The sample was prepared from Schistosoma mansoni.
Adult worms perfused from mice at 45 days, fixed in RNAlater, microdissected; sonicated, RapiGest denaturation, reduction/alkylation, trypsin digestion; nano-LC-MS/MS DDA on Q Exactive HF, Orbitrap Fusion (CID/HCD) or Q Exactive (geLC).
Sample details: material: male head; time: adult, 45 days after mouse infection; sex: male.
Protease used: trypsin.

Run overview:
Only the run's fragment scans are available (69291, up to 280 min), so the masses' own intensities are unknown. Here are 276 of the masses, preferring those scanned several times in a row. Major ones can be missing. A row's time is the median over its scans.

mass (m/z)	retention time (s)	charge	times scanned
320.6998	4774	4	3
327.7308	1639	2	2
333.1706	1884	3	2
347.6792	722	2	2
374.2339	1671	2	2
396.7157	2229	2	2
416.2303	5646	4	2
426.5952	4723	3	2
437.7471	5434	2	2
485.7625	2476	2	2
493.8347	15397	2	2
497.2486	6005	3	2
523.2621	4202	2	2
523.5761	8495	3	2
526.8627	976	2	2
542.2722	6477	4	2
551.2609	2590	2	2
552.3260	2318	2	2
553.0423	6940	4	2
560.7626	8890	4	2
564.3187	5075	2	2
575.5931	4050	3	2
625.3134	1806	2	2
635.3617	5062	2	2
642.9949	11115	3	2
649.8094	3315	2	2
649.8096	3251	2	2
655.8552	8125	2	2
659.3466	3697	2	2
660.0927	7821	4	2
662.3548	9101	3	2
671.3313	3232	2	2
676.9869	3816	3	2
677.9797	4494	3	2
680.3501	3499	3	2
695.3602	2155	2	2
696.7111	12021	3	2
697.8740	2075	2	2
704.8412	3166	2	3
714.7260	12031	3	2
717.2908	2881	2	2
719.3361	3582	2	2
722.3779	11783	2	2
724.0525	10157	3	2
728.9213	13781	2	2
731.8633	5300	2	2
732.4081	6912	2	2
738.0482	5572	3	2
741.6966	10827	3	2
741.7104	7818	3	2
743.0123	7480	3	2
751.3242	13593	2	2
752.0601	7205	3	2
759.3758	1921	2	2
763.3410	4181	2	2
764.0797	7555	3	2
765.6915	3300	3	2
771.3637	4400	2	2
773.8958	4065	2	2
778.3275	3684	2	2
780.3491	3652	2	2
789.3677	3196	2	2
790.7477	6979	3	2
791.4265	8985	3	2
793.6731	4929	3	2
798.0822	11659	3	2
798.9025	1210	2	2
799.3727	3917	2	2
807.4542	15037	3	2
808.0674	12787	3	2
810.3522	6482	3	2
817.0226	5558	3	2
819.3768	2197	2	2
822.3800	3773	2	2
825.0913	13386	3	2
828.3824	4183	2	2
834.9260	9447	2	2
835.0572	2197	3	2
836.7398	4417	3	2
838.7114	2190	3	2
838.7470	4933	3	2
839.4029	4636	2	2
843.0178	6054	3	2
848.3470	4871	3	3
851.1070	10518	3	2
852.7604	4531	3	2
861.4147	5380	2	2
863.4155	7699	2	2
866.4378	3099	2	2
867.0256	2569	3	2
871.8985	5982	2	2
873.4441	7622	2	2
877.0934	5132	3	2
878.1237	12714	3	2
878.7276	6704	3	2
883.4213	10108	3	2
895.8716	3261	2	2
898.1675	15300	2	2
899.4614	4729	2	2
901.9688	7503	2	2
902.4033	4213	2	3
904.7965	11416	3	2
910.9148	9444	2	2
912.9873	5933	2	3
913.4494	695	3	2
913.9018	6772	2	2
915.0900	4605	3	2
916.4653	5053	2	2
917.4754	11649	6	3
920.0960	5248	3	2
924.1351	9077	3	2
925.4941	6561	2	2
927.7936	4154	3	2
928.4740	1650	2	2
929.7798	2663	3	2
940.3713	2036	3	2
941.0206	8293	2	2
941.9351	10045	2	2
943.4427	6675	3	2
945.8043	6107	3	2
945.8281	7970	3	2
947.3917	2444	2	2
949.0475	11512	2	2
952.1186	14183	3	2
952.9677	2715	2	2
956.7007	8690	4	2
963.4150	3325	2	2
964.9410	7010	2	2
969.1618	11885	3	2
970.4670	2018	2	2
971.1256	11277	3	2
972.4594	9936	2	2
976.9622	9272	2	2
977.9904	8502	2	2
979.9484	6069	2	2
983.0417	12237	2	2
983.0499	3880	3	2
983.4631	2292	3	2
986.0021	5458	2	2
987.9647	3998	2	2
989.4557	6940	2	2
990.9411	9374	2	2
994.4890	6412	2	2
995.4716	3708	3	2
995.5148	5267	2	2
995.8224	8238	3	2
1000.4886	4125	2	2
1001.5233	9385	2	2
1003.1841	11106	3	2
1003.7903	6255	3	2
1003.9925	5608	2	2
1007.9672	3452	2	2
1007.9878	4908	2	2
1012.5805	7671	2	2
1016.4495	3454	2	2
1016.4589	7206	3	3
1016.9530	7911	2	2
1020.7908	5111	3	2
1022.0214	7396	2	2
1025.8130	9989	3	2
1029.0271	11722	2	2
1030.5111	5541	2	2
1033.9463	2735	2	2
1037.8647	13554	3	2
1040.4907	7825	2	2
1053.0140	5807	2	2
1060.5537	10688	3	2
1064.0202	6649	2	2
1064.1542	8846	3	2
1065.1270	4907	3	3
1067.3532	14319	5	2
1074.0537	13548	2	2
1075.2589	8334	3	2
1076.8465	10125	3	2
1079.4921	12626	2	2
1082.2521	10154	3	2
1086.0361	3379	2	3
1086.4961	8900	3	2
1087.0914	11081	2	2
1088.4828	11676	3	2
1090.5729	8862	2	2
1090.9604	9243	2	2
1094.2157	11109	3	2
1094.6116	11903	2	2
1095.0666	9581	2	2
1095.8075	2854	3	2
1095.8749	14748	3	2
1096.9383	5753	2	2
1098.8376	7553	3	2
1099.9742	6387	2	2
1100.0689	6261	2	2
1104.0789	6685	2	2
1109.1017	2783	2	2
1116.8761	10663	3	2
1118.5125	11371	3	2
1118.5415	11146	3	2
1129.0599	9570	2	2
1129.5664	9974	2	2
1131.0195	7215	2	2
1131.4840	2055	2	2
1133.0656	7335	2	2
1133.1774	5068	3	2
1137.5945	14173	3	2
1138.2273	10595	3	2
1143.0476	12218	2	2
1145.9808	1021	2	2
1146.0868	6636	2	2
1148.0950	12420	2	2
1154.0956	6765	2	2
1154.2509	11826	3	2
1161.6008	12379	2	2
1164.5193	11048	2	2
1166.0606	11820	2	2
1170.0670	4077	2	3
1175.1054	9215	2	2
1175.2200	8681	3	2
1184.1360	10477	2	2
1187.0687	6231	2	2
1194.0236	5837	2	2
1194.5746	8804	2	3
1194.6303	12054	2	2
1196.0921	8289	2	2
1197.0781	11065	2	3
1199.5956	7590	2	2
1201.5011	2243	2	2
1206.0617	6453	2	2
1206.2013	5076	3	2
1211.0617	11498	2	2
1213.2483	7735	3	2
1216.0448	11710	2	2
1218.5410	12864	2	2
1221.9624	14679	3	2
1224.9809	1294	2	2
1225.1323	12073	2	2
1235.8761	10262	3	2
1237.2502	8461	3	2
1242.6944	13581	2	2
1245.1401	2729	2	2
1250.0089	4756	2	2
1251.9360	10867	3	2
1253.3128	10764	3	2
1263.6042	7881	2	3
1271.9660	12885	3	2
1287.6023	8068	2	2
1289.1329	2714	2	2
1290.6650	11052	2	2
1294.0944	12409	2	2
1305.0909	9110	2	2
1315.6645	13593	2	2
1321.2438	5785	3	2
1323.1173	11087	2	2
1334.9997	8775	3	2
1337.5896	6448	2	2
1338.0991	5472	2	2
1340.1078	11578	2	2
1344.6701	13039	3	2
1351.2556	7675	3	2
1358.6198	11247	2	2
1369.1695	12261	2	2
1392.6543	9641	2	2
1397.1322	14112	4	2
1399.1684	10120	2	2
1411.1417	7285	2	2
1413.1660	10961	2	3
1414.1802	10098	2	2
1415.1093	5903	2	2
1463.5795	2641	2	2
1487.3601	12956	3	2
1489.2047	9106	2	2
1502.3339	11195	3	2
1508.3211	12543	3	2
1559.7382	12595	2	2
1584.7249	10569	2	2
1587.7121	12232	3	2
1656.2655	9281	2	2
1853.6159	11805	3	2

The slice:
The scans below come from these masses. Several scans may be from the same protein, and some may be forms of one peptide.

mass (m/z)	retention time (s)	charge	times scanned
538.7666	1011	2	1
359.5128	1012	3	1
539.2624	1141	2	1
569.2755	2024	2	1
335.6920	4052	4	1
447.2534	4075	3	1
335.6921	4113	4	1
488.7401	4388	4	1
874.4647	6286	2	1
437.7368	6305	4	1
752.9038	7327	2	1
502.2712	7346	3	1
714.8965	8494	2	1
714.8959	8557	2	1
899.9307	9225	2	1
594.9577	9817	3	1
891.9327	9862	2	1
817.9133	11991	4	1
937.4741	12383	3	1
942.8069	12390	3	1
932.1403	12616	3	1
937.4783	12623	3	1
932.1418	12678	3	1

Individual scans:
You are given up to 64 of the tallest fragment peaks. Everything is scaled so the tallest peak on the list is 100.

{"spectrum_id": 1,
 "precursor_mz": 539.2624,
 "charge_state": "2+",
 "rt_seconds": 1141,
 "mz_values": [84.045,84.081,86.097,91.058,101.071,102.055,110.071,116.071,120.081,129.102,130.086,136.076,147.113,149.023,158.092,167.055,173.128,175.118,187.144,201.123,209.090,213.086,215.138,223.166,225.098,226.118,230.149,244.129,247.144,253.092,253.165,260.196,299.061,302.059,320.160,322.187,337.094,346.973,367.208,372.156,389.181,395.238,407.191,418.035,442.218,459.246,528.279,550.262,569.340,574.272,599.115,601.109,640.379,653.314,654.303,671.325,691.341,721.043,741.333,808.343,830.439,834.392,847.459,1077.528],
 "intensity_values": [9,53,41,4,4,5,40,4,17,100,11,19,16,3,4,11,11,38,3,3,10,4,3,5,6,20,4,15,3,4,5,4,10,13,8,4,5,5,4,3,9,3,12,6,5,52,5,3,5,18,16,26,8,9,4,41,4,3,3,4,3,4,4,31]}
Putative peptide: DKYPN(deam)HFR [0.99]
What each peak is: 84.081 -> immonium K-NH3, 110.071 -> immonium H, 120.081 -> immonium F, 136.076 -> immonium Y, 158.092 -> y1-NH3+, 175.118 -> y1+, 226.118 -> b2-H2O+, 244.129 -> b2+, 322.187 -> y2+, 389.181 -> b3-H2O+, 407.191 -> b3+, 442.218 -> y3-NH3+, 459.246 -> y3+, 574.272 -> y4+, 654.303 -> y5-NH3+, 671.325 -> y5+, 834.392 -> y6+

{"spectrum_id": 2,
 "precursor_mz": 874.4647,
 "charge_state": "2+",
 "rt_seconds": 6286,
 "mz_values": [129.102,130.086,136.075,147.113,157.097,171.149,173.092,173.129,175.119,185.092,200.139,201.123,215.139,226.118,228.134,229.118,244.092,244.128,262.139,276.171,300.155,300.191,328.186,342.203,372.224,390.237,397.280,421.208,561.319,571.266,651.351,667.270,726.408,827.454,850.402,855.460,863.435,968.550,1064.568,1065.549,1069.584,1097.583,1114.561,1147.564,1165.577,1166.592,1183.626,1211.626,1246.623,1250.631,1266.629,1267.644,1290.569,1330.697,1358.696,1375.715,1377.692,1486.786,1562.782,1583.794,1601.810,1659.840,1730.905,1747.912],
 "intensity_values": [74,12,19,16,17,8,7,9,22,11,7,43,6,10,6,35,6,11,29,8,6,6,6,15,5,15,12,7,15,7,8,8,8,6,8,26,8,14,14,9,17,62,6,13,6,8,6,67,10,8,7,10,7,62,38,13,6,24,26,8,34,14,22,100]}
Putative peptide: DIILRDELENFKDK [0.99]
What each peak is: 129.102 -> y1-H2O+, 130.086 -> y1-NH3+, 147.113 -> y1+, 201.123 -> a2+, 229.118 -> b2+, 244.092 -> EN internal, 244.128 -> y2-H2O+, 262.139 -> y2+, 276.171 -> FK internal, 342.203 -> b3+, 372.224 -> y3-H2O+, 390.237 -> y3+, 651.351 -> y5+, 726.408 -> b6+, 855.460 -> b7+, 968.550 -> b8+, 1069.584 -> a9+, 1097.583 -> b9+, 1183.626 -> a10+, 1211.626 -> b10+, 1330.697 -> a11+, 1358.696 -> b11+, 1486.786 -> b12+, 1583.794 -> b13-H2O+, 1601.810 -> b13+, 1747.912 -> precursor+

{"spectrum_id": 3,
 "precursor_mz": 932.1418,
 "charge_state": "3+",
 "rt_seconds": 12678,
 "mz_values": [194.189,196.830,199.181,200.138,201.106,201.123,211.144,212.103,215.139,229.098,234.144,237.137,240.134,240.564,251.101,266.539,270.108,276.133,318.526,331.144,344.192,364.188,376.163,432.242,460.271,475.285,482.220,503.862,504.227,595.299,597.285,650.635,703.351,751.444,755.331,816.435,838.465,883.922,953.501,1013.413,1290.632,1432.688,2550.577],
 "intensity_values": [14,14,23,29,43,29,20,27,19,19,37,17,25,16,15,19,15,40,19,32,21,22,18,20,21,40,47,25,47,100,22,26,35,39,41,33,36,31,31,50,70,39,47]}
Putative peptide: HVNMIC(cam)GGSGITPMFQLLSYILQSK [0.90]
What each peak is: 234.144 -> y2+, 237.137 -> b2+, 331.144 -> IC(cam)G internal, 344.192 -> y3-H2O+, 364.188 -> LSY internal, 475.285 -> y4+, 482.220 -> b4+, 504.227 -> PMFQ internal, 595.299 -> b5+, 751.444 -> y6+, 755.331 -> b6+, 838.465 -> y7+, 1013.413 -> b10+

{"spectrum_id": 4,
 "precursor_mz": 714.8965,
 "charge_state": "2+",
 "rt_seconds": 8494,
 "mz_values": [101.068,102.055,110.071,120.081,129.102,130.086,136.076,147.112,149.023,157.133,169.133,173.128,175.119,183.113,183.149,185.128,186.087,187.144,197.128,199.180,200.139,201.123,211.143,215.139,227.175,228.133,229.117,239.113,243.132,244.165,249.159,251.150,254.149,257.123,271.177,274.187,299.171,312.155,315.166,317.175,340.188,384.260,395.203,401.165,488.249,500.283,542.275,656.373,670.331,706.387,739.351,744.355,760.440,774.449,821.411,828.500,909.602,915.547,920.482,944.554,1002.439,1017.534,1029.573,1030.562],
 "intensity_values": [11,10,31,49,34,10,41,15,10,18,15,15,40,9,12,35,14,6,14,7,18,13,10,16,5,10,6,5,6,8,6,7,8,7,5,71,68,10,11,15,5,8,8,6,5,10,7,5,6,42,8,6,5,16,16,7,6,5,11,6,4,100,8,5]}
Putative peptide: LANLPVDGFIDVR [0.99]
What each peak is: 120.081 -> immonium F, 157.133 -> a2+, 169.133 -> PV-CO internal, 175.119 -> y1+, 183.149 -> LP-CO internal, 185.128 -> b2+, 186.087 -> AN internal, 197.128 -> PV internal, 200.139 -> NL-CO internal, 201.123 -> ID-CO internal, 211.143 -> LP internal, 228.133 -> NL internal, 229.117 -> ID internal, 271.177 -> a3+, 274.187 -> y2+, 299.171 -> b3+, 312.155 -> PVD internal, 706.387 -> y6+, 821.411 -> y7+, 920.482 -> y8+, 1017.534 -> y9+

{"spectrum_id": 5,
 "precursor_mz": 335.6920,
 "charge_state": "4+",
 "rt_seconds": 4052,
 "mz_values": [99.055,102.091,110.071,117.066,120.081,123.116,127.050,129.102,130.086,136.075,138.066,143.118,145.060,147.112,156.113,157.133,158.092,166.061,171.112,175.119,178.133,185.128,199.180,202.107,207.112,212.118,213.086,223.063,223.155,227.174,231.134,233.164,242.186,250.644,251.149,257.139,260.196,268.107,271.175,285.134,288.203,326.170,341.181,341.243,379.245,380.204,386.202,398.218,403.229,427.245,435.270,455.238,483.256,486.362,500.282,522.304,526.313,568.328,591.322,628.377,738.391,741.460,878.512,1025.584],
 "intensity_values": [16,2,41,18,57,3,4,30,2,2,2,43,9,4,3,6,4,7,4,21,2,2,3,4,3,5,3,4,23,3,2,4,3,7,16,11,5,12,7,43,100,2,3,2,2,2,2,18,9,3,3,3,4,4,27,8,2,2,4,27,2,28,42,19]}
Putative peptide: GSGLFHIKPDLR [0.99]
What each peak is: 110.071 -> immonium H, 117.066 -> a2+, 120.081 -> immonium F, 127.050 -> b2-H2O+, 143.118 -> GL-CO internal, 145.060 -> b2+, 158.092 -> y1-NH3+, 171.112 -> GL internal, 175.119 -> y1+, 213.086 -> PD internal, 223.155 -> HI-CO internal, 242.186 -> IK internal, 250.644 -> y4++, 251.149 -> HI internal, 257.139 -> FH-CO internal, 271.175 -> y2-NH3+, 285.134 -> FH internal, 288.203 -> y2+, 326.170 -> PDL internal, 341.181 -> KPD internal, 379.245 -> HIK internal, 386.202 -> y3-NH3+, 398.218 -> LFH internal, 403.229 -> y3+, 455.238 -> GLFH internal, 483.256 -> y4-NH3+, 500.282 -> y4+, 526.313 -> FHIK internal, 628.377 -> y5+, 741.460 -> y6+, 878.512 -> y7+, 1025.584 -> y8+

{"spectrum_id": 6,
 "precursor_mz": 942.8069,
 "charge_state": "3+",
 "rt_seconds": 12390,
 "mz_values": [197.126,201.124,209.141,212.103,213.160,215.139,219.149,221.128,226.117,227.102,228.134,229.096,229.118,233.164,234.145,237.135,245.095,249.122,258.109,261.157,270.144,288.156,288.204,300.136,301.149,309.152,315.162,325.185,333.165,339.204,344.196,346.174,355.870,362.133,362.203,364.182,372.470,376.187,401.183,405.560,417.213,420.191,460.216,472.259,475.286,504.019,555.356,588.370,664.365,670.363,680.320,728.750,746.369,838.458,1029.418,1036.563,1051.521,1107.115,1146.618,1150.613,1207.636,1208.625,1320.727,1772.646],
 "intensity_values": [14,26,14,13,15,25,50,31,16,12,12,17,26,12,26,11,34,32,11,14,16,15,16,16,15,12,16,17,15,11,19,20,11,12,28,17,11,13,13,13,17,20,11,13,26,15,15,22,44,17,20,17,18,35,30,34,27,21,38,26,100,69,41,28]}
Against scan 3, this peptide measures about 32.00 Da heavier. The peaks in common include scan 3's b2+, y2+, y4+ and y7+.
Putative peptide: HVNM(ox)IC(cam)GGSGITPM(ox)FQLLSYILQSK [0.90]
What each peak is: 209.141 -> a2+, 234.145 -> y2+, 237.135 -> b2+, 333.165 -> b3-H2O+, 344.196 -> y3-H2O+, 362.203 -> y3+, 475.286 -> y4+, 588.370 -> y5+, 838.458 -> y7+, 1029.418 -> b10+
Probable co-eluting peptide: MSVTFIGNSTAIQELFK (2+, m/z 943.49): 664.365 -> y5+, 1036.563 -> y9+, 1150.613 -> y10+, 1207.636 -> y11+

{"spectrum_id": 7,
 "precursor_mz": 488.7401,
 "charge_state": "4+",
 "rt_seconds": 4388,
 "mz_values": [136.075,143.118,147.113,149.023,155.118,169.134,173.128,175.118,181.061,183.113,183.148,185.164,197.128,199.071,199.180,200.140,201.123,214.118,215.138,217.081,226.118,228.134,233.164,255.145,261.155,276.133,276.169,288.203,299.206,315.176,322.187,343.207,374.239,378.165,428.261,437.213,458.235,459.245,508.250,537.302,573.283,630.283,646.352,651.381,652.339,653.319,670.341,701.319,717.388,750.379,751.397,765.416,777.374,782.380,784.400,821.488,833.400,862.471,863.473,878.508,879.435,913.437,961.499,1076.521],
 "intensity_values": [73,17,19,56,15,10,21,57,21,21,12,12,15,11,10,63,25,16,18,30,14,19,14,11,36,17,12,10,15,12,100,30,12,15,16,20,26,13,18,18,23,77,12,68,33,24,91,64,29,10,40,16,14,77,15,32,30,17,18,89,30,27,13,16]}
Against scan 1, the neutral mass is about 874.42 Da heavier. Shared peaks include that scan's y1+, y2+ and y3+.
Putative peptide: DELENFKDKYPNHFR [0.99]
What each peak is: 136.075 -> immonium Y, 175.118 -> y1+, 217.081 -> a2+, 322.187 -> y2+, 459.245 -> y3+, 573.283 -> y4+, 653.319 -> y5-NH3+, 670.341 -> y5+, 833.400 -> y6+, 961.499 -> y7+, 1076.521 -> y8+
Probable co-eluting peptide: VGGIYTVIR (2+, m/z 489.29): 214.118 -> b3+, 288.203 -> y2+, 651.381 -> y5+, 821.488 -> y7+, 878.508 -> y8+

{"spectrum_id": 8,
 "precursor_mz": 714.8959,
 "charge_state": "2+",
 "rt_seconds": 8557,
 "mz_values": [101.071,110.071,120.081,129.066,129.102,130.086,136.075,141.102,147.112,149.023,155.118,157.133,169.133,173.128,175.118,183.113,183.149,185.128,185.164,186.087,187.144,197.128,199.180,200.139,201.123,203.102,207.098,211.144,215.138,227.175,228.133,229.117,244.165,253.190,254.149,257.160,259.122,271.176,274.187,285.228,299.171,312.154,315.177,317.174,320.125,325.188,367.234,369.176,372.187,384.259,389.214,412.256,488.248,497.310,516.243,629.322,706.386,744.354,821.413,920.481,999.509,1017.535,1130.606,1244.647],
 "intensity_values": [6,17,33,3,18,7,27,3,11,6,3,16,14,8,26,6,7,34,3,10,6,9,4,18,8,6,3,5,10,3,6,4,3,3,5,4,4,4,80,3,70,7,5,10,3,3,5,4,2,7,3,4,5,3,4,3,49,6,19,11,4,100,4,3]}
Same precursor as scan 4. The peaks in common include that scan's b2+, b3+, y1+, y2+, y6+, y7+, y8+ and y9+.
Putative peptide: LANLPVDGFIDVR [0.99]
What each peak is: 120.081 -> immonium F, 157.133 -> a2+, 169.133 -> PV-CO internal, 175.118 -> y1+, 183.149 -> LP-CO internal, 185.128 -> b2+, 186.087 -> AN internal, 197.128 -> PV internal, 200.139 -> NL-CO internal, 201.123 -> ID-CO internal, 211.144 -> LP internal, 228.133 -> NL internal, 229.117 -> ID internal, 257.160 -> y2-NH3+, 271.176 -> a3+, 274.187 -> y2+, 299.171 -> b3+, 312.154 -> PVD internal, 320.125 -> DGF internal, 325.188 -> NLP internal, 369.176 -> PVDG internal, 372.187 -> y3-NH3+, 384.259 -> a4+, 389.214 -> y3+, 412.256 -> b4+, 516.243 -> PVDGF internal, 706.386 -> y6+, 821.413 -> y7+, 920.481 -> y8+, 1017.535 -> y9+

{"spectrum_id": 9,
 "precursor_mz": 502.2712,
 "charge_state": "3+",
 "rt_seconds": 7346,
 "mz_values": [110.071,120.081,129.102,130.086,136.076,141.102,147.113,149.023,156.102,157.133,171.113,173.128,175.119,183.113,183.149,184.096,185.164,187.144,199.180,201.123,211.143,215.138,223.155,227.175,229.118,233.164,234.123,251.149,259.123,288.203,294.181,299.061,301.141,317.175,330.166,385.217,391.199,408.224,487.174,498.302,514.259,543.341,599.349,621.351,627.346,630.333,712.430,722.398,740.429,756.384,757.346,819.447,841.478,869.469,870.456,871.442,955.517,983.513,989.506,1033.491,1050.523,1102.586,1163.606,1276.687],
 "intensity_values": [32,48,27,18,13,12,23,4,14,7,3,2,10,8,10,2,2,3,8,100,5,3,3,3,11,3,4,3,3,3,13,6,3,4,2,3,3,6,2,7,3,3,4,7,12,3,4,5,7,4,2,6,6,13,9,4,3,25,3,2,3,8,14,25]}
Relative to scan 2, the neutral mass is about 243.12 Da lighter. Shared peaks include that scan's b2+ and y1+. Moved by the same mass: that scan's y5+ to 408.224 (y3+ here).
Putative peptide: DIILRDELENFK [0.99]
What each peak is: 120.081 -> immonium F, 129.102 -> y1-H2O+, 130.086 -> y1-NH3+, 147.113 -> y1+, 199.180 -> II-CO internal, 201.123 -> a2+, 227.175 -> II internal, 229.118 -> b2+, 294.181 -> y2+, 385.217 -> LRD internal, 391.199 -> y3-NH3+, 408.224 -> y3+, 498.302 -> ILRD internal, 514.259 -> LRDE internal, 630.333 -> y10-NH3++, 1033.491 -> y8-NH3+, 1050.523 -> y8+, 1163.606 -> y9+, 1276.687 -> y10+

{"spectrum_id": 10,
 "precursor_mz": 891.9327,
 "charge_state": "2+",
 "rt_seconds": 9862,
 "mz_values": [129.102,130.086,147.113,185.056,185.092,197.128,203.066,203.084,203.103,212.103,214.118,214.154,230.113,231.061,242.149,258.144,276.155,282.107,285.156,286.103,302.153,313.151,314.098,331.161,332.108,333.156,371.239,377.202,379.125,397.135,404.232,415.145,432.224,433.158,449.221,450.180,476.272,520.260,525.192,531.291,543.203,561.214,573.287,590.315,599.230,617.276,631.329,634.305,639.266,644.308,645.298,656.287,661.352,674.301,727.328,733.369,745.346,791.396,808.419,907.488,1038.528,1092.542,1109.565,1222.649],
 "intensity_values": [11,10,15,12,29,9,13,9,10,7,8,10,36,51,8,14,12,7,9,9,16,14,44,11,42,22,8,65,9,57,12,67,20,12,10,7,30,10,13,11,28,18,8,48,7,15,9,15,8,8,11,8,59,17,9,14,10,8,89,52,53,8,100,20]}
Putative peptide: DDTTQIAMVFANVTEK [0.99]
What each peak is: 129.102 -> y1-H2O+, 130.086 -> y1-NH3+, 147.113 -> y1+, 185.092 -> TT-H2O internal, 203.066 -> a2+, 203.084 -> AM internal, 203.103 -> TT internal, 212.103 -> TQ-H2O internal, 214.118 -> NV internal, 214.154 -> QI-CO internal, 230.113 -> TQ internal, 231.061 -> b2+, 242.149 -> QI internal, 258.144 -> y2-H2O+, 276.155 -> y2+, 285.156 -> ANV internal, 302.153 -> AMV internal, 313.151 -> TTQ-H2O internal, 314.098 -> b3-H2O+, 331.161 -> TTQ internal, 332.108 -> b3+, 333.156 -> FAN internal, 377.202 -> y3+, 415.145 -> b4-H2O+, 432.224 -> VFAN internal, 433.158 -> b4+, 449.221 -> AMVF internal, 476.272 -> y4+, 543.203 -> b5-H2O+, 561.214 -> b5+, 573.287 -> y5-NH3+, 590.315 -> y5+, 656.287 -> b6-H2O+, 661.352 -> y6+, 674.301 -> b6+, 727.328 -> b7-H2O+, 791.396 -> y7-NH3+, 808.419 -> y7+, 907.488 -> y8+, 1038.528 -> y9+, 1092.542 -> y10-NH3+, 1109.565 -> y10+, 1222.649 -> y11+

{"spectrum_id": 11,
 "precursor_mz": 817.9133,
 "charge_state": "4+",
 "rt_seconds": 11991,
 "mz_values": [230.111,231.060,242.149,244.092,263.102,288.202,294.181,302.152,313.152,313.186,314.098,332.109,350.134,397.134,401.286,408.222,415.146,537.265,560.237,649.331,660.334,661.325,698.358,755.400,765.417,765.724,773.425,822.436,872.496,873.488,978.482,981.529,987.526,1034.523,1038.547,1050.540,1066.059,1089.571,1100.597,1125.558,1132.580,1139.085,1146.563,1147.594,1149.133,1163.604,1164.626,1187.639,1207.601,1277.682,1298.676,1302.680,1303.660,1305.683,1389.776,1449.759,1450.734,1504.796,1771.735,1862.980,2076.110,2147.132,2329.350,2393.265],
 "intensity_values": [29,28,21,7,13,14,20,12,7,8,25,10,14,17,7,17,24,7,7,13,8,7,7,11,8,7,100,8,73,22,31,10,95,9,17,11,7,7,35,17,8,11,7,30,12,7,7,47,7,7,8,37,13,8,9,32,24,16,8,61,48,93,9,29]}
Relative to scan 10, the neutral mass is about 1485.77 Da heavier. Recurring here: that scan's b2+ and b3+. Moved by the same mass: that scan's y3+ to 1862.980 (y15+ here), y5+ to 2076.110 (y17+ here), y6+ to 2147.132 (y18+ here), y8+ to 2393.265 (y20+ here).
Putative peptide: DDTTQIAMVFANVTEKDIILRDELENFK [0.99]
What each peak is: 231.060 -> b2+, 294.181 -> y2+, 302.152 -> AMV internal, 313.186 -> QIA internal, 314.098 -> b3-H2O+, 332.109 -> b3+, 408.222 -> y3+, 415.146 -> b4-H2O+, 537.265 -> y4+, 981.529 -> y16++, 1038.547 -> y17++, 1139.085 -> y19-NH3++, 1146.563 -> y9-NH3+, 1147.594 -> y19++, 1163.604 -> y9+, 1389.776 -> y11+, 1504.796 -> y12+, 1862.980 -> y15+, 2076.110 -> y17+, 2147.132 -> y18+, 2393.265 -> y20+

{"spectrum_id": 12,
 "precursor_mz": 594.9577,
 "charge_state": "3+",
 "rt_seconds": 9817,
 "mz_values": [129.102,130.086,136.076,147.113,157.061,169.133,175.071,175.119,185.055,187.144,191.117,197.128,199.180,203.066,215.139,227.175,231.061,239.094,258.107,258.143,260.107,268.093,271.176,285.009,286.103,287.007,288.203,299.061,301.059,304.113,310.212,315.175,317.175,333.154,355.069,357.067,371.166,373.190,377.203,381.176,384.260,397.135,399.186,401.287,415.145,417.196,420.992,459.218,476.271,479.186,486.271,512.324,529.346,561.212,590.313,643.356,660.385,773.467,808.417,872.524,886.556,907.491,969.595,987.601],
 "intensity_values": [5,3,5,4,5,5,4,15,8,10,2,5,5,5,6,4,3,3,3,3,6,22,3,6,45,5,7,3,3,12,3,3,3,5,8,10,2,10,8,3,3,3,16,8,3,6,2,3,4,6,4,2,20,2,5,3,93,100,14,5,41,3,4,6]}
Same neutral mass as scan 10, at another charge. Recurring here: that scan's b2+, b5+, y1+, y3+, y4+, y5+, y7+ and y8+.
Putative peptide: DDTTQIAMVFANVTEK [0.90]
What each peak is: 129.102 -> y1-H2O+, 130.086 -> y1-NH3+, 147.113 -> y1+, 203.066 -> a2+, 231.061 -> b2+, 258.143 -> y2-H2O+, 304.113 -> a3+, 377.203 -> y3+, 415.145 -> b4-H2O+, 476.271 -> y4+, 561.212 -> b5+, 590.313 -> y5+, 808.417 -> y7+, 907.491 -> y8+

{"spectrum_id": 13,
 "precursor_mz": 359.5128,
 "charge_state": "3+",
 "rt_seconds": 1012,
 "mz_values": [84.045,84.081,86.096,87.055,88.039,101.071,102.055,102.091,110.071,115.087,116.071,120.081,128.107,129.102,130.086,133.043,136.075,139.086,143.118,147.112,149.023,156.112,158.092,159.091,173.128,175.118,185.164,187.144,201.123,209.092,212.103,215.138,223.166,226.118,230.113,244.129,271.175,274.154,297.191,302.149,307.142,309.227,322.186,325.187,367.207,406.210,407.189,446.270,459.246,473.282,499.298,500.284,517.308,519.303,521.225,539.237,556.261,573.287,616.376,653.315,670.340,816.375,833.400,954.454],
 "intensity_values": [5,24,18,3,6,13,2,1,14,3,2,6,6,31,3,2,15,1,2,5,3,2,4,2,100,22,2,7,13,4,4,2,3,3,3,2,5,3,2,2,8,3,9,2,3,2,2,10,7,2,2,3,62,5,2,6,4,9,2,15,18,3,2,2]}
Against scan 1, this peptide measures about 0.99 Da lighter. Shared peaks include scan 1's b2+, b3+, y1+, y2+ and y3+. Moved by the same mass: that scan's y4+ to 573.287, y5+ to 670.340, y6+ to 833.400.
Putative peptide: DKYPNHFR [0.99]
What each peak is: 84.081 -> immonium K-NH3, 87.055 -> immonium N, 88.039 -> a1+, 110.071 -> immonium H, 120.081 -> immonium F, 136.075 -> immonium Y, 158.092 -> y1-NH3+, 175.118 -> y1+, 226.118 -> b2-H2O+, 244.129 -> b2+, 322.186 -> y2+, 407.189 -> b3+, 459.246 -> y3+, 556.261 -> y4-NH3+, 573.287 -> y4+, 653.315 -> y5-NH3+, 670.340 -> y5+, 816.375 -> y6-NH3+, 833.400 -> y6+

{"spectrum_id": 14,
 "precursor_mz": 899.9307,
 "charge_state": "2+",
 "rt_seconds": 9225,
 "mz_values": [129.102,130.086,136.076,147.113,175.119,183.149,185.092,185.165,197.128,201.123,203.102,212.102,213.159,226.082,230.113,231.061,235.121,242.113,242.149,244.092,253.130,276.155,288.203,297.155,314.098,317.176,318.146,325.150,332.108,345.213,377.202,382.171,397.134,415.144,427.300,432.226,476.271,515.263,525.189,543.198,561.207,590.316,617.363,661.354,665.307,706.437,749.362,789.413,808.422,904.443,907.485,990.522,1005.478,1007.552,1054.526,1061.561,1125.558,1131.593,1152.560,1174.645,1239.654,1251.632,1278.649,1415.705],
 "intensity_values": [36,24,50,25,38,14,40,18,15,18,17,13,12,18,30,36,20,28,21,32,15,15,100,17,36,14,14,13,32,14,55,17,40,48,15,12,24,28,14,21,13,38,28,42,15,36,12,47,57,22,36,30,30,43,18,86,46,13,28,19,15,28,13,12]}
Against scan 12, the neutral mass is about 16.00 Da heavier. Recurring here: scan 12's b2+, b5+, y1+, y3+, y4+, y5+, y7+ and y8+.
Putative peptide: DDTTQIAM(ox)VFANVTEK [0.99]
What each peak is: 129.102 -> y1-H2O+, 130.086 -> y1-NH3+, 147.113 -> y1+, 231.061 -> b2+, 276.155 -> y2+, 314.098 -> b3-H2O+, 318.146 -> AM(ox)V internal, 332.108 -> b3+, 377.202 -> y3+, 415.144 -> b4-H2O+, 432.226 -> VFAN internal, 476.271 -> y4+, 543.198 -> b5-H2O+, 561.207 -> b5+, 590.316 -> y5+, 661.354 -> y6+, 808.422 -> y7+, 907.485 -> y8+, 990.522 -> y9-CH4SO+, 1054.526 -> y9+, 1061.561 -> y10-CH4SO+, 1125.558 -> y10+, 1174.645 -> y11-CH4SO+

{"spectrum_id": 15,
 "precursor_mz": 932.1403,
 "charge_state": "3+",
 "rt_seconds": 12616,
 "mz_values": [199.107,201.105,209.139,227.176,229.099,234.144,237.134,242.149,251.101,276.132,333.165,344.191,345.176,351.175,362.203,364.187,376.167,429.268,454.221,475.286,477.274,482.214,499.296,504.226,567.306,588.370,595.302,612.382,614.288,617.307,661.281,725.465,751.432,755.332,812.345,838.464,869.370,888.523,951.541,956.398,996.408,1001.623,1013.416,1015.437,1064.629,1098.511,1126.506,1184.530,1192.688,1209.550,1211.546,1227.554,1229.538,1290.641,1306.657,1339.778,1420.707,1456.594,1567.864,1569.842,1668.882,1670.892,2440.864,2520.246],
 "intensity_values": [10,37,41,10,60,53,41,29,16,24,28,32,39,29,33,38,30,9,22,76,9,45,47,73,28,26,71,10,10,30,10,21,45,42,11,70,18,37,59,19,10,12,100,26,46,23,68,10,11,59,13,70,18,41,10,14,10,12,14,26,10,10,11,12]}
The same precursor as scan 3. Recurring here: scan 3's b4+, b5+, b6+, b10+, y2+, y4+, y6+ and y7+.
Putative peptide: HVNMIC(cam)GGSGITPMFQLLSYILQSK [0.99]
What each peak is: 199.107 -> TP internal, 201.105 -> PM-CO internal, 209.139 -> a2+, 227.176 -> LL internal, 229.099 -> PM internal, 234.144 -> y2+, 237.134 -> b2+, 242.149 -> QL internal, 251.101 -> SY internal, 276.132 -> FQ internal, 333.165 -> b3-H2O+, 344.191 -> y3-H2O+, 345.176 -> y3-NH3+, 351.175 -> b3+, 362.203 -> y3+, 364.187 -> LSY internal, 376.167 -> PMF internal, 454.221 -> a4+, 475.286 -> y4+, 482.214 -> b4+, 504.226 -> PMFQ internal, 567.306 -> a5+, 588.370 -> y5+, 595.302 -> b5+, 614.288 -> b12++, 617.307 -> PMFQL internal, 751.432 -> y6+, 755.332 -> b6+, 812.345 -> b7+, 838.464 -> y7+, 869.370 -> b8+, 951.541 -> y8+, 956.398 -> b9+, 996.408 -> b10-NH3+, 1013.416 -> b10+, 1064.629 -> y9+, 1098.511 -> a11+, 1126.506 -> b11+, 1192.688 -> y10+, 1209.550 -> b12-H2O+, 1227.554 -> b12+, 1339.778 -> y11+, 1567.864 -> y13+, 1668.882 -> y14+

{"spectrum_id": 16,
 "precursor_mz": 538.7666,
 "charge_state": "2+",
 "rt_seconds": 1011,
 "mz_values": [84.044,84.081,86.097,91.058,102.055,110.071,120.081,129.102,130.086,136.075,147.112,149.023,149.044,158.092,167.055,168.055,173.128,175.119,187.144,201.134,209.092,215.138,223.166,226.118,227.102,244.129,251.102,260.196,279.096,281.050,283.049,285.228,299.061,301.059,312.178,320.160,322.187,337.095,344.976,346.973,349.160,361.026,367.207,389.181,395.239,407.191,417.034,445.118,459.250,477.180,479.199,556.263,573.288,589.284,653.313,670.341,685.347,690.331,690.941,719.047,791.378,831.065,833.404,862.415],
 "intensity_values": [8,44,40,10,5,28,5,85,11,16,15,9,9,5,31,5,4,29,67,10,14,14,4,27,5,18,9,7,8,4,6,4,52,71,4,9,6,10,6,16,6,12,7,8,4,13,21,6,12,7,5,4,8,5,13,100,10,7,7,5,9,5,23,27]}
The same neutral mass as scan 13, at another charge and at about the same time. The peaks in common include scan 13's b2+, b3+, y1+, y2+, y3+, y4+, y5+ and y6+.
Putative peptide: DKYPNHFR [0.99]
What each peak is: 84.081 -> immonium K-NH3, 110.071 -> immonium H, 120.081 -> immonium F, 136.075 -> immonium Y, 158.092 -> y1-NH3+, 175.119 -> y1+, 226.118 -> b2-H2O+, 227.102 -> b2-NH3+, 244.129 -> b2+, 322.187 -> y2+, 349.160 -> PNH internal, 389.181 -> b3-H2O+, 407.191 -> b3+, 459.250 -> y3+, 556.263 -> y4-NH3+, 573.288 -> y4+, 653.313 -> y5-NH3+, 670.341 -> y5+, 833.404 -> y6+

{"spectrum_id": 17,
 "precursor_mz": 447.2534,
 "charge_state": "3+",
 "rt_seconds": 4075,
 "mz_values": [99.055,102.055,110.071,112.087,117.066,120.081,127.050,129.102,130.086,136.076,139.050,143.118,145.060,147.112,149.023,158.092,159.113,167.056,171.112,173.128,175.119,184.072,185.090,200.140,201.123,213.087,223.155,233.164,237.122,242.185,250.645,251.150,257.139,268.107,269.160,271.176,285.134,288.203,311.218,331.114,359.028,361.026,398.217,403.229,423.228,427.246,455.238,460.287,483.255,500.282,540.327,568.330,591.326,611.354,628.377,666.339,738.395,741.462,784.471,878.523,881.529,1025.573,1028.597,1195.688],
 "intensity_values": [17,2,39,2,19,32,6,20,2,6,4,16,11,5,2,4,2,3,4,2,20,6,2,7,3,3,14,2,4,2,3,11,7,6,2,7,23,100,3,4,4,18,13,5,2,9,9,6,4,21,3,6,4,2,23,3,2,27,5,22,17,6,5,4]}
The same neutral mass as scan 5, in a different charge state and at about the same time. Shared peaks include that scan's y1+, y2+, y3+, y4+, y4++, y5+, y6+ and y7+.
Putative peptide: GSGLFHIKPDLR [0.99]
What each peak is: 110.071 -> immonium H, 112.087 -> immonium R-NH3, 117.066 -> a2+, 120.081 -> immonium F, 127.050 -> b2-H2O+, 143.118 -> GL-CO internal, 145.060 -> b2+, 158.092 -> y1-NH3+, 171.112 -> GL internal, 175.119 -> y1+, 184.072 -> b3-H2O+, 185.090 -> PD-CO internal, 213.087 -> PD internal, 223.155 -> HI-CO internal, 242.185 -> IK internal, 250.645 -> y4++, 251.150 -> HI internal, 257.139 -> FH-CO internal, 271.176 -> y2-NH3+, 285.134 -> FH internal, 288.203 -> y2+, 398.217 -> LFH internal, 403.229 -> y3+, 455.238 -> GLFH internal, 483.255 -> y4-NH3+, 500.282 -> y4+, 611.354 -> y5-NH3+, 628.377 -> y5+, 741.462 -> y6+, 878.523 -> y7+, 1195.688 -> y10+

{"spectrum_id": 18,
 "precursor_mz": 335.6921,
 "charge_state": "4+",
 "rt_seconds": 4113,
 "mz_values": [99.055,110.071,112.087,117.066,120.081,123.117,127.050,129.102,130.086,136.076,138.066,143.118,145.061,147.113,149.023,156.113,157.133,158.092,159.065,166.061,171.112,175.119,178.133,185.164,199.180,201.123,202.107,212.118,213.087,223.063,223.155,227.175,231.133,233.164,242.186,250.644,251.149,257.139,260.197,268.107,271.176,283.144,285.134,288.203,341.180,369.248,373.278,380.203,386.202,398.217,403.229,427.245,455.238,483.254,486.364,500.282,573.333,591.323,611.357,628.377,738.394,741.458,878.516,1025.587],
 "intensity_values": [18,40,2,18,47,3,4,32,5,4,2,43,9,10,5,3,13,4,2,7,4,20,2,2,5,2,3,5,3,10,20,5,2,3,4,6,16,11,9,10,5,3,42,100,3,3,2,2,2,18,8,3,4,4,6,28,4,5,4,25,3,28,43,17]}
Same precursor as scan 5. Shared peaks include scan 5's y2+, y3+, y4+, y4++, y5+, y6+, y7+ and y8+.
Putative peptide: GSGLFHIKPDLR [0.99]
What each peak is: 110.071 -> immonium H, 112.087 -> immonium R-NH3, 117.066 -> a2+, 120.081 -> immonium F, 127.050 -> b2-H2O+, 143.118 -> GL-CO internal, 145.061 -> b2+, 158.092 -> y1-NH3+, 171.112 -> GL internal, 175.119 -> y1+, 213.087 -> PD internal, 223.155 -> HI-CO internal, 242.186 -> IK internal, 250.644 -> y4++, 251.149 -> HI internal, 257.139 -> FH-CO internal, 271.176 -> y2-NH3+, 285.134 -> FH internal, 288.203 -> y2+, 341.180 -> KPD internal, 386.202 -> y3-NH3+, 398.217 -> LFH internal, 403.229 -> y3+, 455.238 -> GLFH internal, 483.254 -> y4-NH3+, 500.282 -> y4+, 628.377 -> y5+, 741.458 -> y6+, 878.516 -> y7+, 1025.587 -> y8+

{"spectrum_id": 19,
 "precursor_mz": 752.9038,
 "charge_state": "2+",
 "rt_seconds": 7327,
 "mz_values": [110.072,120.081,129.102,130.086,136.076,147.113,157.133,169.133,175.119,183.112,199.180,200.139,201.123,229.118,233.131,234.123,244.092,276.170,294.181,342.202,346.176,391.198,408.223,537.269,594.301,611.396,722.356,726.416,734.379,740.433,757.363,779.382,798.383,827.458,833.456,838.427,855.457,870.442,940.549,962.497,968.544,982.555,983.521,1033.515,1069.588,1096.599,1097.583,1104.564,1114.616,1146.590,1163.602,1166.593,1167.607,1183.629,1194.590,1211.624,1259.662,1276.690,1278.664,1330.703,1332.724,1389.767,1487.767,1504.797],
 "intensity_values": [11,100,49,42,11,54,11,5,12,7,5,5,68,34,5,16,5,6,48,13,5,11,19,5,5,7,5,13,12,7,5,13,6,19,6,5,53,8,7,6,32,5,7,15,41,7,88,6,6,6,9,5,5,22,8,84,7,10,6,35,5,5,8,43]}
The same neutral mass as scan 9, at another charge and at about the same time. Recurring here: that scan's b2+, y1+, y2+, y3+, y9+ and y10+.
Putative peptide: DIILRDELENFK [0.99]
What each peak is: 120.081 -> immonium F, 129.102 -> y1-H2O+, 130.086 -> y1-NH3+, 147.113 -> y1+, 201.123 -> a2+, 229.118 -> b2+, 244.092 -> EN internal, 276.170 -> y2-H2O+, 294.181 -> y2+, 342.202 -> b3+, 391.198 -> y3-NH3+, 408.223 -> y3+, 537.269 -> y4+, 726.416 -> b6+, 827.458 -> a7+, 838.427 -> b7-NH3+, 855.457 -> b7+, 940.549 -> a8+, 968.544 -> b8+, 1069.588 -> a9+, 1097.583 -> b9+, 1163.602 -> y9+, 1183.629 -> a10+, 1194.590 -> b10-NH3+, 1211.624 -> b10+, 1259.662 -> y10-NH3+, 1276.690 -> y10+, 1389.767 -> y11+, 1504.797 -> precursor+

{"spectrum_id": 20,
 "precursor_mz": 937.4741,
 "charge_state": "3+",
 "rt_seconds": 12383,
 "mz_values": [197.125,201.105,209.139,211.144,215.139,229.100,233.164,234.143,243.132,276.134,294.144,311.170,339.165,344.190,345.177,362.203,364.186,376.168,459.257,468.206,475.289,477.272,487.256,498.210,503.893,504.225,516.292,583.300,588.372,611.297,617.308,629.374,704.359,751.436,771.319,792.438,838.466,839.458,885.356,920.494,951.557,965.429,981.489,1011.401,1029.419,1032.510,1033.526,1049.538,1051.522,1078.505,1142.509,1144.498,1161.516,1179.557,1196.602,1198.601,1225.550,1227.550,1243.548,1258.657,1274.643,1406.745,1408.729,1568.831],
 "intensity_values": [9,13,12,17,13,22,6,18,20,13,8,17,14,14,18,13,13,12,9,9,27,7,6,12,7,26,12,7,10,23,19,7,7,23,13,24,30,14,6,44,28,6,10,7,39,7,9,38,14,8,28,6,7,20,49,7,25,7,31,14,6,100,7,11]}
Relative to scan 6, the neutral mass is about 16.00 Da lighter. The peaks in common include that scan's b10+, y2+, y3+, y4+, y5+ and y7+.
Putative peptide: HVNM(ox)IC(cam)GGSGITPMFQLLSYILQSK [0.99]
What each peak is: 209.139 -> a2+, 234.143 -> y2+, 344.190 -> y3-H2O+, 345.177 -> y3-NH3+, 362.203 -> y3+, 364.186 -> LSY internal, 376.168 -> PMF internal, 475.289 -> y4+, 477.272 -> LLSY internal, 498.210 -> b4+, 504.225 -> PMFQ internal, 583.300 -> a5+, 588.372 -> y5+, 611.297 -> b5+, 617.308 -> PMFQL internal, 751.436 -> y6+, 771.319 -> b6+, 838.466 -> y7+, 885.356 -> b8+, 951.557 -> y8+, 965.429 -> b10-CH4SO+, 1011.401 -> b10-H2O+, 1029.419 -> b10+, 1078.505 -> b11-CH4SO+, 1142.509 -> b11+, 1179.557 -> b12-CH4SO+, 1225.550 -> b12-H2O+, 1243.548 -> b12+

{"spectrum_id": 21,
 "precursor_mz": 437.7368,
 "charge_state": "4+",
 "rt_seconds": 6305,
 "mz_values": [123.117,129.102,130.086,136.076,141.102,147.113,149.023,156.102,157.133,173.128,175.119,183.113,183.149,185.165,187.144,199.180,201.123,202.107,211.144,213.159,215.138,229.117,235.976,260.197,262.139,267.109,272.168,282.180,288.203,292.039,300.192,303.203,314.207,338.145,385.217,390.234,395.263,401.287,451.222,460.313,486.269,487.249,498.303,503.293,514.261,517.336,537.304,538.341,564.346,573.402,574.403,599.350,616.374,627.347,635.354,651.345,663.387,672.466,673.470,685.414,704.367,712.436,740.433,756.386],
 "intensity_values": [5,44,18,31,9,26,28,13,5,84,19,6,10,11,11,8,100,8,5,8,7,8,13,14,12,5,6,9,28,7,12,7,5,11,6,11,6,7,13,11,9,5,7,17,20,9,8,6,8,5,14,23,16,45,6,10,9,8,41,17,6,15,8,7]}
Same neutral mass as scan 2, at another charge and at about the same time. The peaks in common include that scan's b2+, y1+, y2+, y3+ and y5+.
Putative peptide: DIILRDELENFKDK [0.90]
What each peak is: 129.102 -> y1-H2O+, 130.086 -> y1-NH3+, 147.113 -> y1+, 201.123 -> a2+, 229.117 -> b2+, 262.139 -> y2+, 314.207 -> a3+, 385.217 -> LRD internal, 390.234 -> y3+, 498.303 -> ILRD internal, 514.261 -> LRDE internal, 537.304 -> y4+, 651.345 -> y5+

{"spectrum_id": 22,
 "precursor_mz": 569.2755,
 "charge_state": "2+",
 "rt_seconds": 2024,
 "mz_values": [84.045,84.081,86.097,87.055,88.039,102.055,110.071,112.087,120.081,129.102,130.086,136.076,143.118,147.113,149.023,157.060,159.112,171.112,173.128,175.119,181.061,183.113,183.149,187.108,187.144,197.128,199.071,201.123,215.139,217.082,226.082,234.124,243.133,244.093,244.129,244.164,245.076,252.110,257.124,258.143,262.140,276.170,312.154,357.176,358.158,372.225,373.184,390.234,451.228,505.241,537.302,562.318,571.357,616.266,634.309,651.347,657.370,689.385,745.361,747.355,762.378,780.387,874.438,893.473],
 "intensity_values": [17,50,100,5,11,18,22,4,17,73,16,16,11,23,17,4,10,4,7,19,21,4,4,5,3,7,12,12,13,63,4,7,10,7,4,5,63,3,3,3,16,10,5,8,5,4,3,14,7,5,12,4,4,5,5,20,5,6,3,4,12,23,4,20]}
Compared with scan 2, this peptide measures about 610.38 Da lighter. Shared peaks include scan 2's y1+, y2+, y3+ and y5+. Shifted by that mass: that scan's b7+ to 245.076 (b2+ here).
Putative peptide: DELENFKDK [0.99]
What each peak is: 84.045 -> immonium E-H2O, 84.081 -> immonium K-NH3, 86.097 -> immonium L/I, 87.055 -> immonium N, 88.039 -> a1+, 102.055 -> immonium E, 120.081 -> immonium F, 129.102 -> y1-H2O+, 130.086 -> y1-NH3+, 147.113 -> y1+, 215.139 -> EL-CO internal, 217.082 -> a2+, 226.082 -> EN-H2O internal, 243.133 -> EL internal, 244.093 -> EN internal, 244.129 -> y2-H2O+, 245.076 -> b2+, 262.140 -> y2+, 276.170 -> FK internal, 357.176 -> LEN internal, 358.158 -> b3+, 372.225 -> y3-H2O+, 390.234 -> y3+, 505.241 -> NFKD internal, 537.302 -> y4+, 651.347 -> y5+, 762.378 -> y6-H2O+, 780.387 -> y6+, 893.473 -> y7+

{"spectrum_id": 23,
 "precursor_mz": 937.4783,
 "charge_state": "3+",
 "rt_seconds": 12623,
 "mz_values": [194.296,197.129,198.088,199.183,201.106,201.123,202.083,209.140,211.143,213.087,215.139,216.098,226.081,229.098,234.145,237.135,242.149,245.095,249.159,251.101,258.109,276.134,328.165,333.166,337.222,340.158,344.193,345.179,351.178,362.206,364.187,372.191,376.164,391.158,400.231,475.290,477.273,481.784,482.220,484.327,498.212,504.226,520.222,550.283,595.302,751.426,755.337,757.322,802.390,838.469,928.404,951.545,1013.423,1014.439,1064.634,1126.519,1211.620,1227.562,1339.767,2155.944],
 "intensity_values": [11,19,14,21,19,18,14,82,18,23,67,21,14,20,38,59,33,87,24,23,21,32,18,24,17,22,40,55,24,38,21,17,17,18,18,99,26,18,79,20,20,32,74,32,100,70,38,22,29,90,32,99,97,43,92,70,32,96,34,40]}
The same precursor as scan 20, but 4 min later. A modification may sit on another residue here, which would move the fragments between the two sites. Shared peaks include scan 20's y2+, y3+, y4+, y6+, y7+ and y8+.
Putative peptide: HVNMIC(cam)GGSGITPM(ox)FQLLSYILQSK [0.90]
What each peak is: 197.129 -> IT-H2O internal, 198.088 -> QS-H2O internal, 201.123 -> LS internal, 202.083 -> GGS internal, 209.140 -> a2+, 215.139 -> IT internal, 216.098 -> QS internal, 234.145 -> y2+, 237.135 -> b2+, 242.149 -> QL internal, 245.095 -> PM(ox) internal, 251.101 -> SY internal, 276.134 -> FQ internal, 333.166 -> b3-H2O+, 344.193 -> y3-H2O+, 345.179 -> y3-NH3+, 351.178 -> b3+, 362.206 -> y3+, 364.187 -> LSY internal, 475.290 -> y4+, 477.273 -> LLSY internal, 482.220 -> b4+, 498.212 -> b10-H2O++, 520.222 -> PM(ox)FQ internal, 595.302 -> b5+, 751.426 -> y6+, 755.337 -> b6+, 838.469 -> y7+, 951.545 -> y8+, 1013.423 -> b10+, 1064.634 -> y9+, 1126.519 -> b11+, 1227.562 -> b12+, 1339.767 -> y11+

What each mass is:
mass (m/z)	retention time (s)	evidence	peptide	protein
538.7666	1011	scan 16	DKYPNHFR	NADH-cytochrome b5 reductase (G4LXR9)
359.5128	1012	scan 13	DKYPNHFR	NADH-cytochrome b5 reductase (G4LXR9)
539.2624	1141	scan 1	DKYPN(deam)HFR	NADH-cytochrome b5 reductase (G4LXR9)
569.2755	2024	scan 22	DELENFKDK	NADH-cytochrome b5 reductase (G4LXR9)
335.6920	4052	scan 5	GSGLFHIKPDLR	NADH-cytochrome b5 reductase (G4LXR9)
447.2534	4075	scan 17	GSGLFHIKPDLR	NADH-cytochrome b5 reductase (G4LXR9)
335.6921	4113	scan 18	GSGLFHIKPDLR	NADH-cytochrome b5 reductase (G4LXR9)
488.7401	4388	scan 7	DELENFKDKYPNHFR	NADH-cytochrome b5 reductase (G4LXR9)
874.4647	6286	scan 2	DIILRDELENFKDK	NADH-cytochrome b5 reductase (G4LXR9)
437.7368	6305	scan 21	DIILRDELENFKDK	NADH-cytochrome b5 reductase (G4LXR9)
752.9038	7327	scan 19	DIILRDELENFK	NADH-cytochrome b5 reductase (G4LXR9)
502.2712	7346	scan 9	DIILRDELENFK	NADH-cytochrome b5 reductase (G4LXR9)
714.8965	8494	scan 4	LANLPVDGFIDVR	NADH-cytochrome b5 reductase (G4LXR9)
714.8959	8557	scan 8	LANLPVDGFIDVR	NADH-cytochrome b5 reductase (G4LXR9)
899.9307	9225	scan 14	DDTTQIAM(ox)VFANVTEK	NADH-cytochrome b5 reductase (G4LXR9)
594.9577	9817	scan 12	DDTTQIAMVFANVTEK	NADH-cytochrome b5 reductase (G4LXR9)
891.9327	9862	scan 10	DDTTQIAMVFANVTEK	NADH-cytochrome b5 reductase (G4LXR9)
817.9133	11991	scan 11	DDTTQIAMVFANVTEKDIILRDELENFK	NADH-cytochrome b5 reductase (G4LXR9)
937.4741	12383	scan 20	HVNM(ox)IC(cam)GGSGITPMFQLLSYILQSK	NADH-cytochrome b5 reductase (G4LXR9)
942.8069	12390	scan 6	HVNM(ox)IC(cam)GGSGITPM(ox)FQLLSYILQSK	NADH-cytochrome b5 reductase (G4LXR9)
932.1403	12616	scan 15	HVNMIC(cam)GGSGITPMFQLLSYILQSK	NADH-cytochrome b5 reductase (G4LXR9)
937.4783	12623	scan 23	HVNMIC(cam)GGSGITPM(ox)FQLLSYILQSK	NADH-cytochrome b5 reductase (G4LXR9)
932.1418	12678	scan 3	HVNMIC(cam)GGSGITPMFQLLSYILQSK	NADH-cytochrome b5 reductase (G4LXR9)

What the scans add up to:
- Scans 1, 2, 3, 4, 5, 6, 7, 8, 9, 10, 11, 12, 13, 14, 15, 16, 17, 18, 19, 20, 21, 22 and 23: 10 peptides of NADH-cytochrome b5 reductase (G4LXR9). These scans cover residues 134-146, 156-167 and 177-237 of its 304 residues.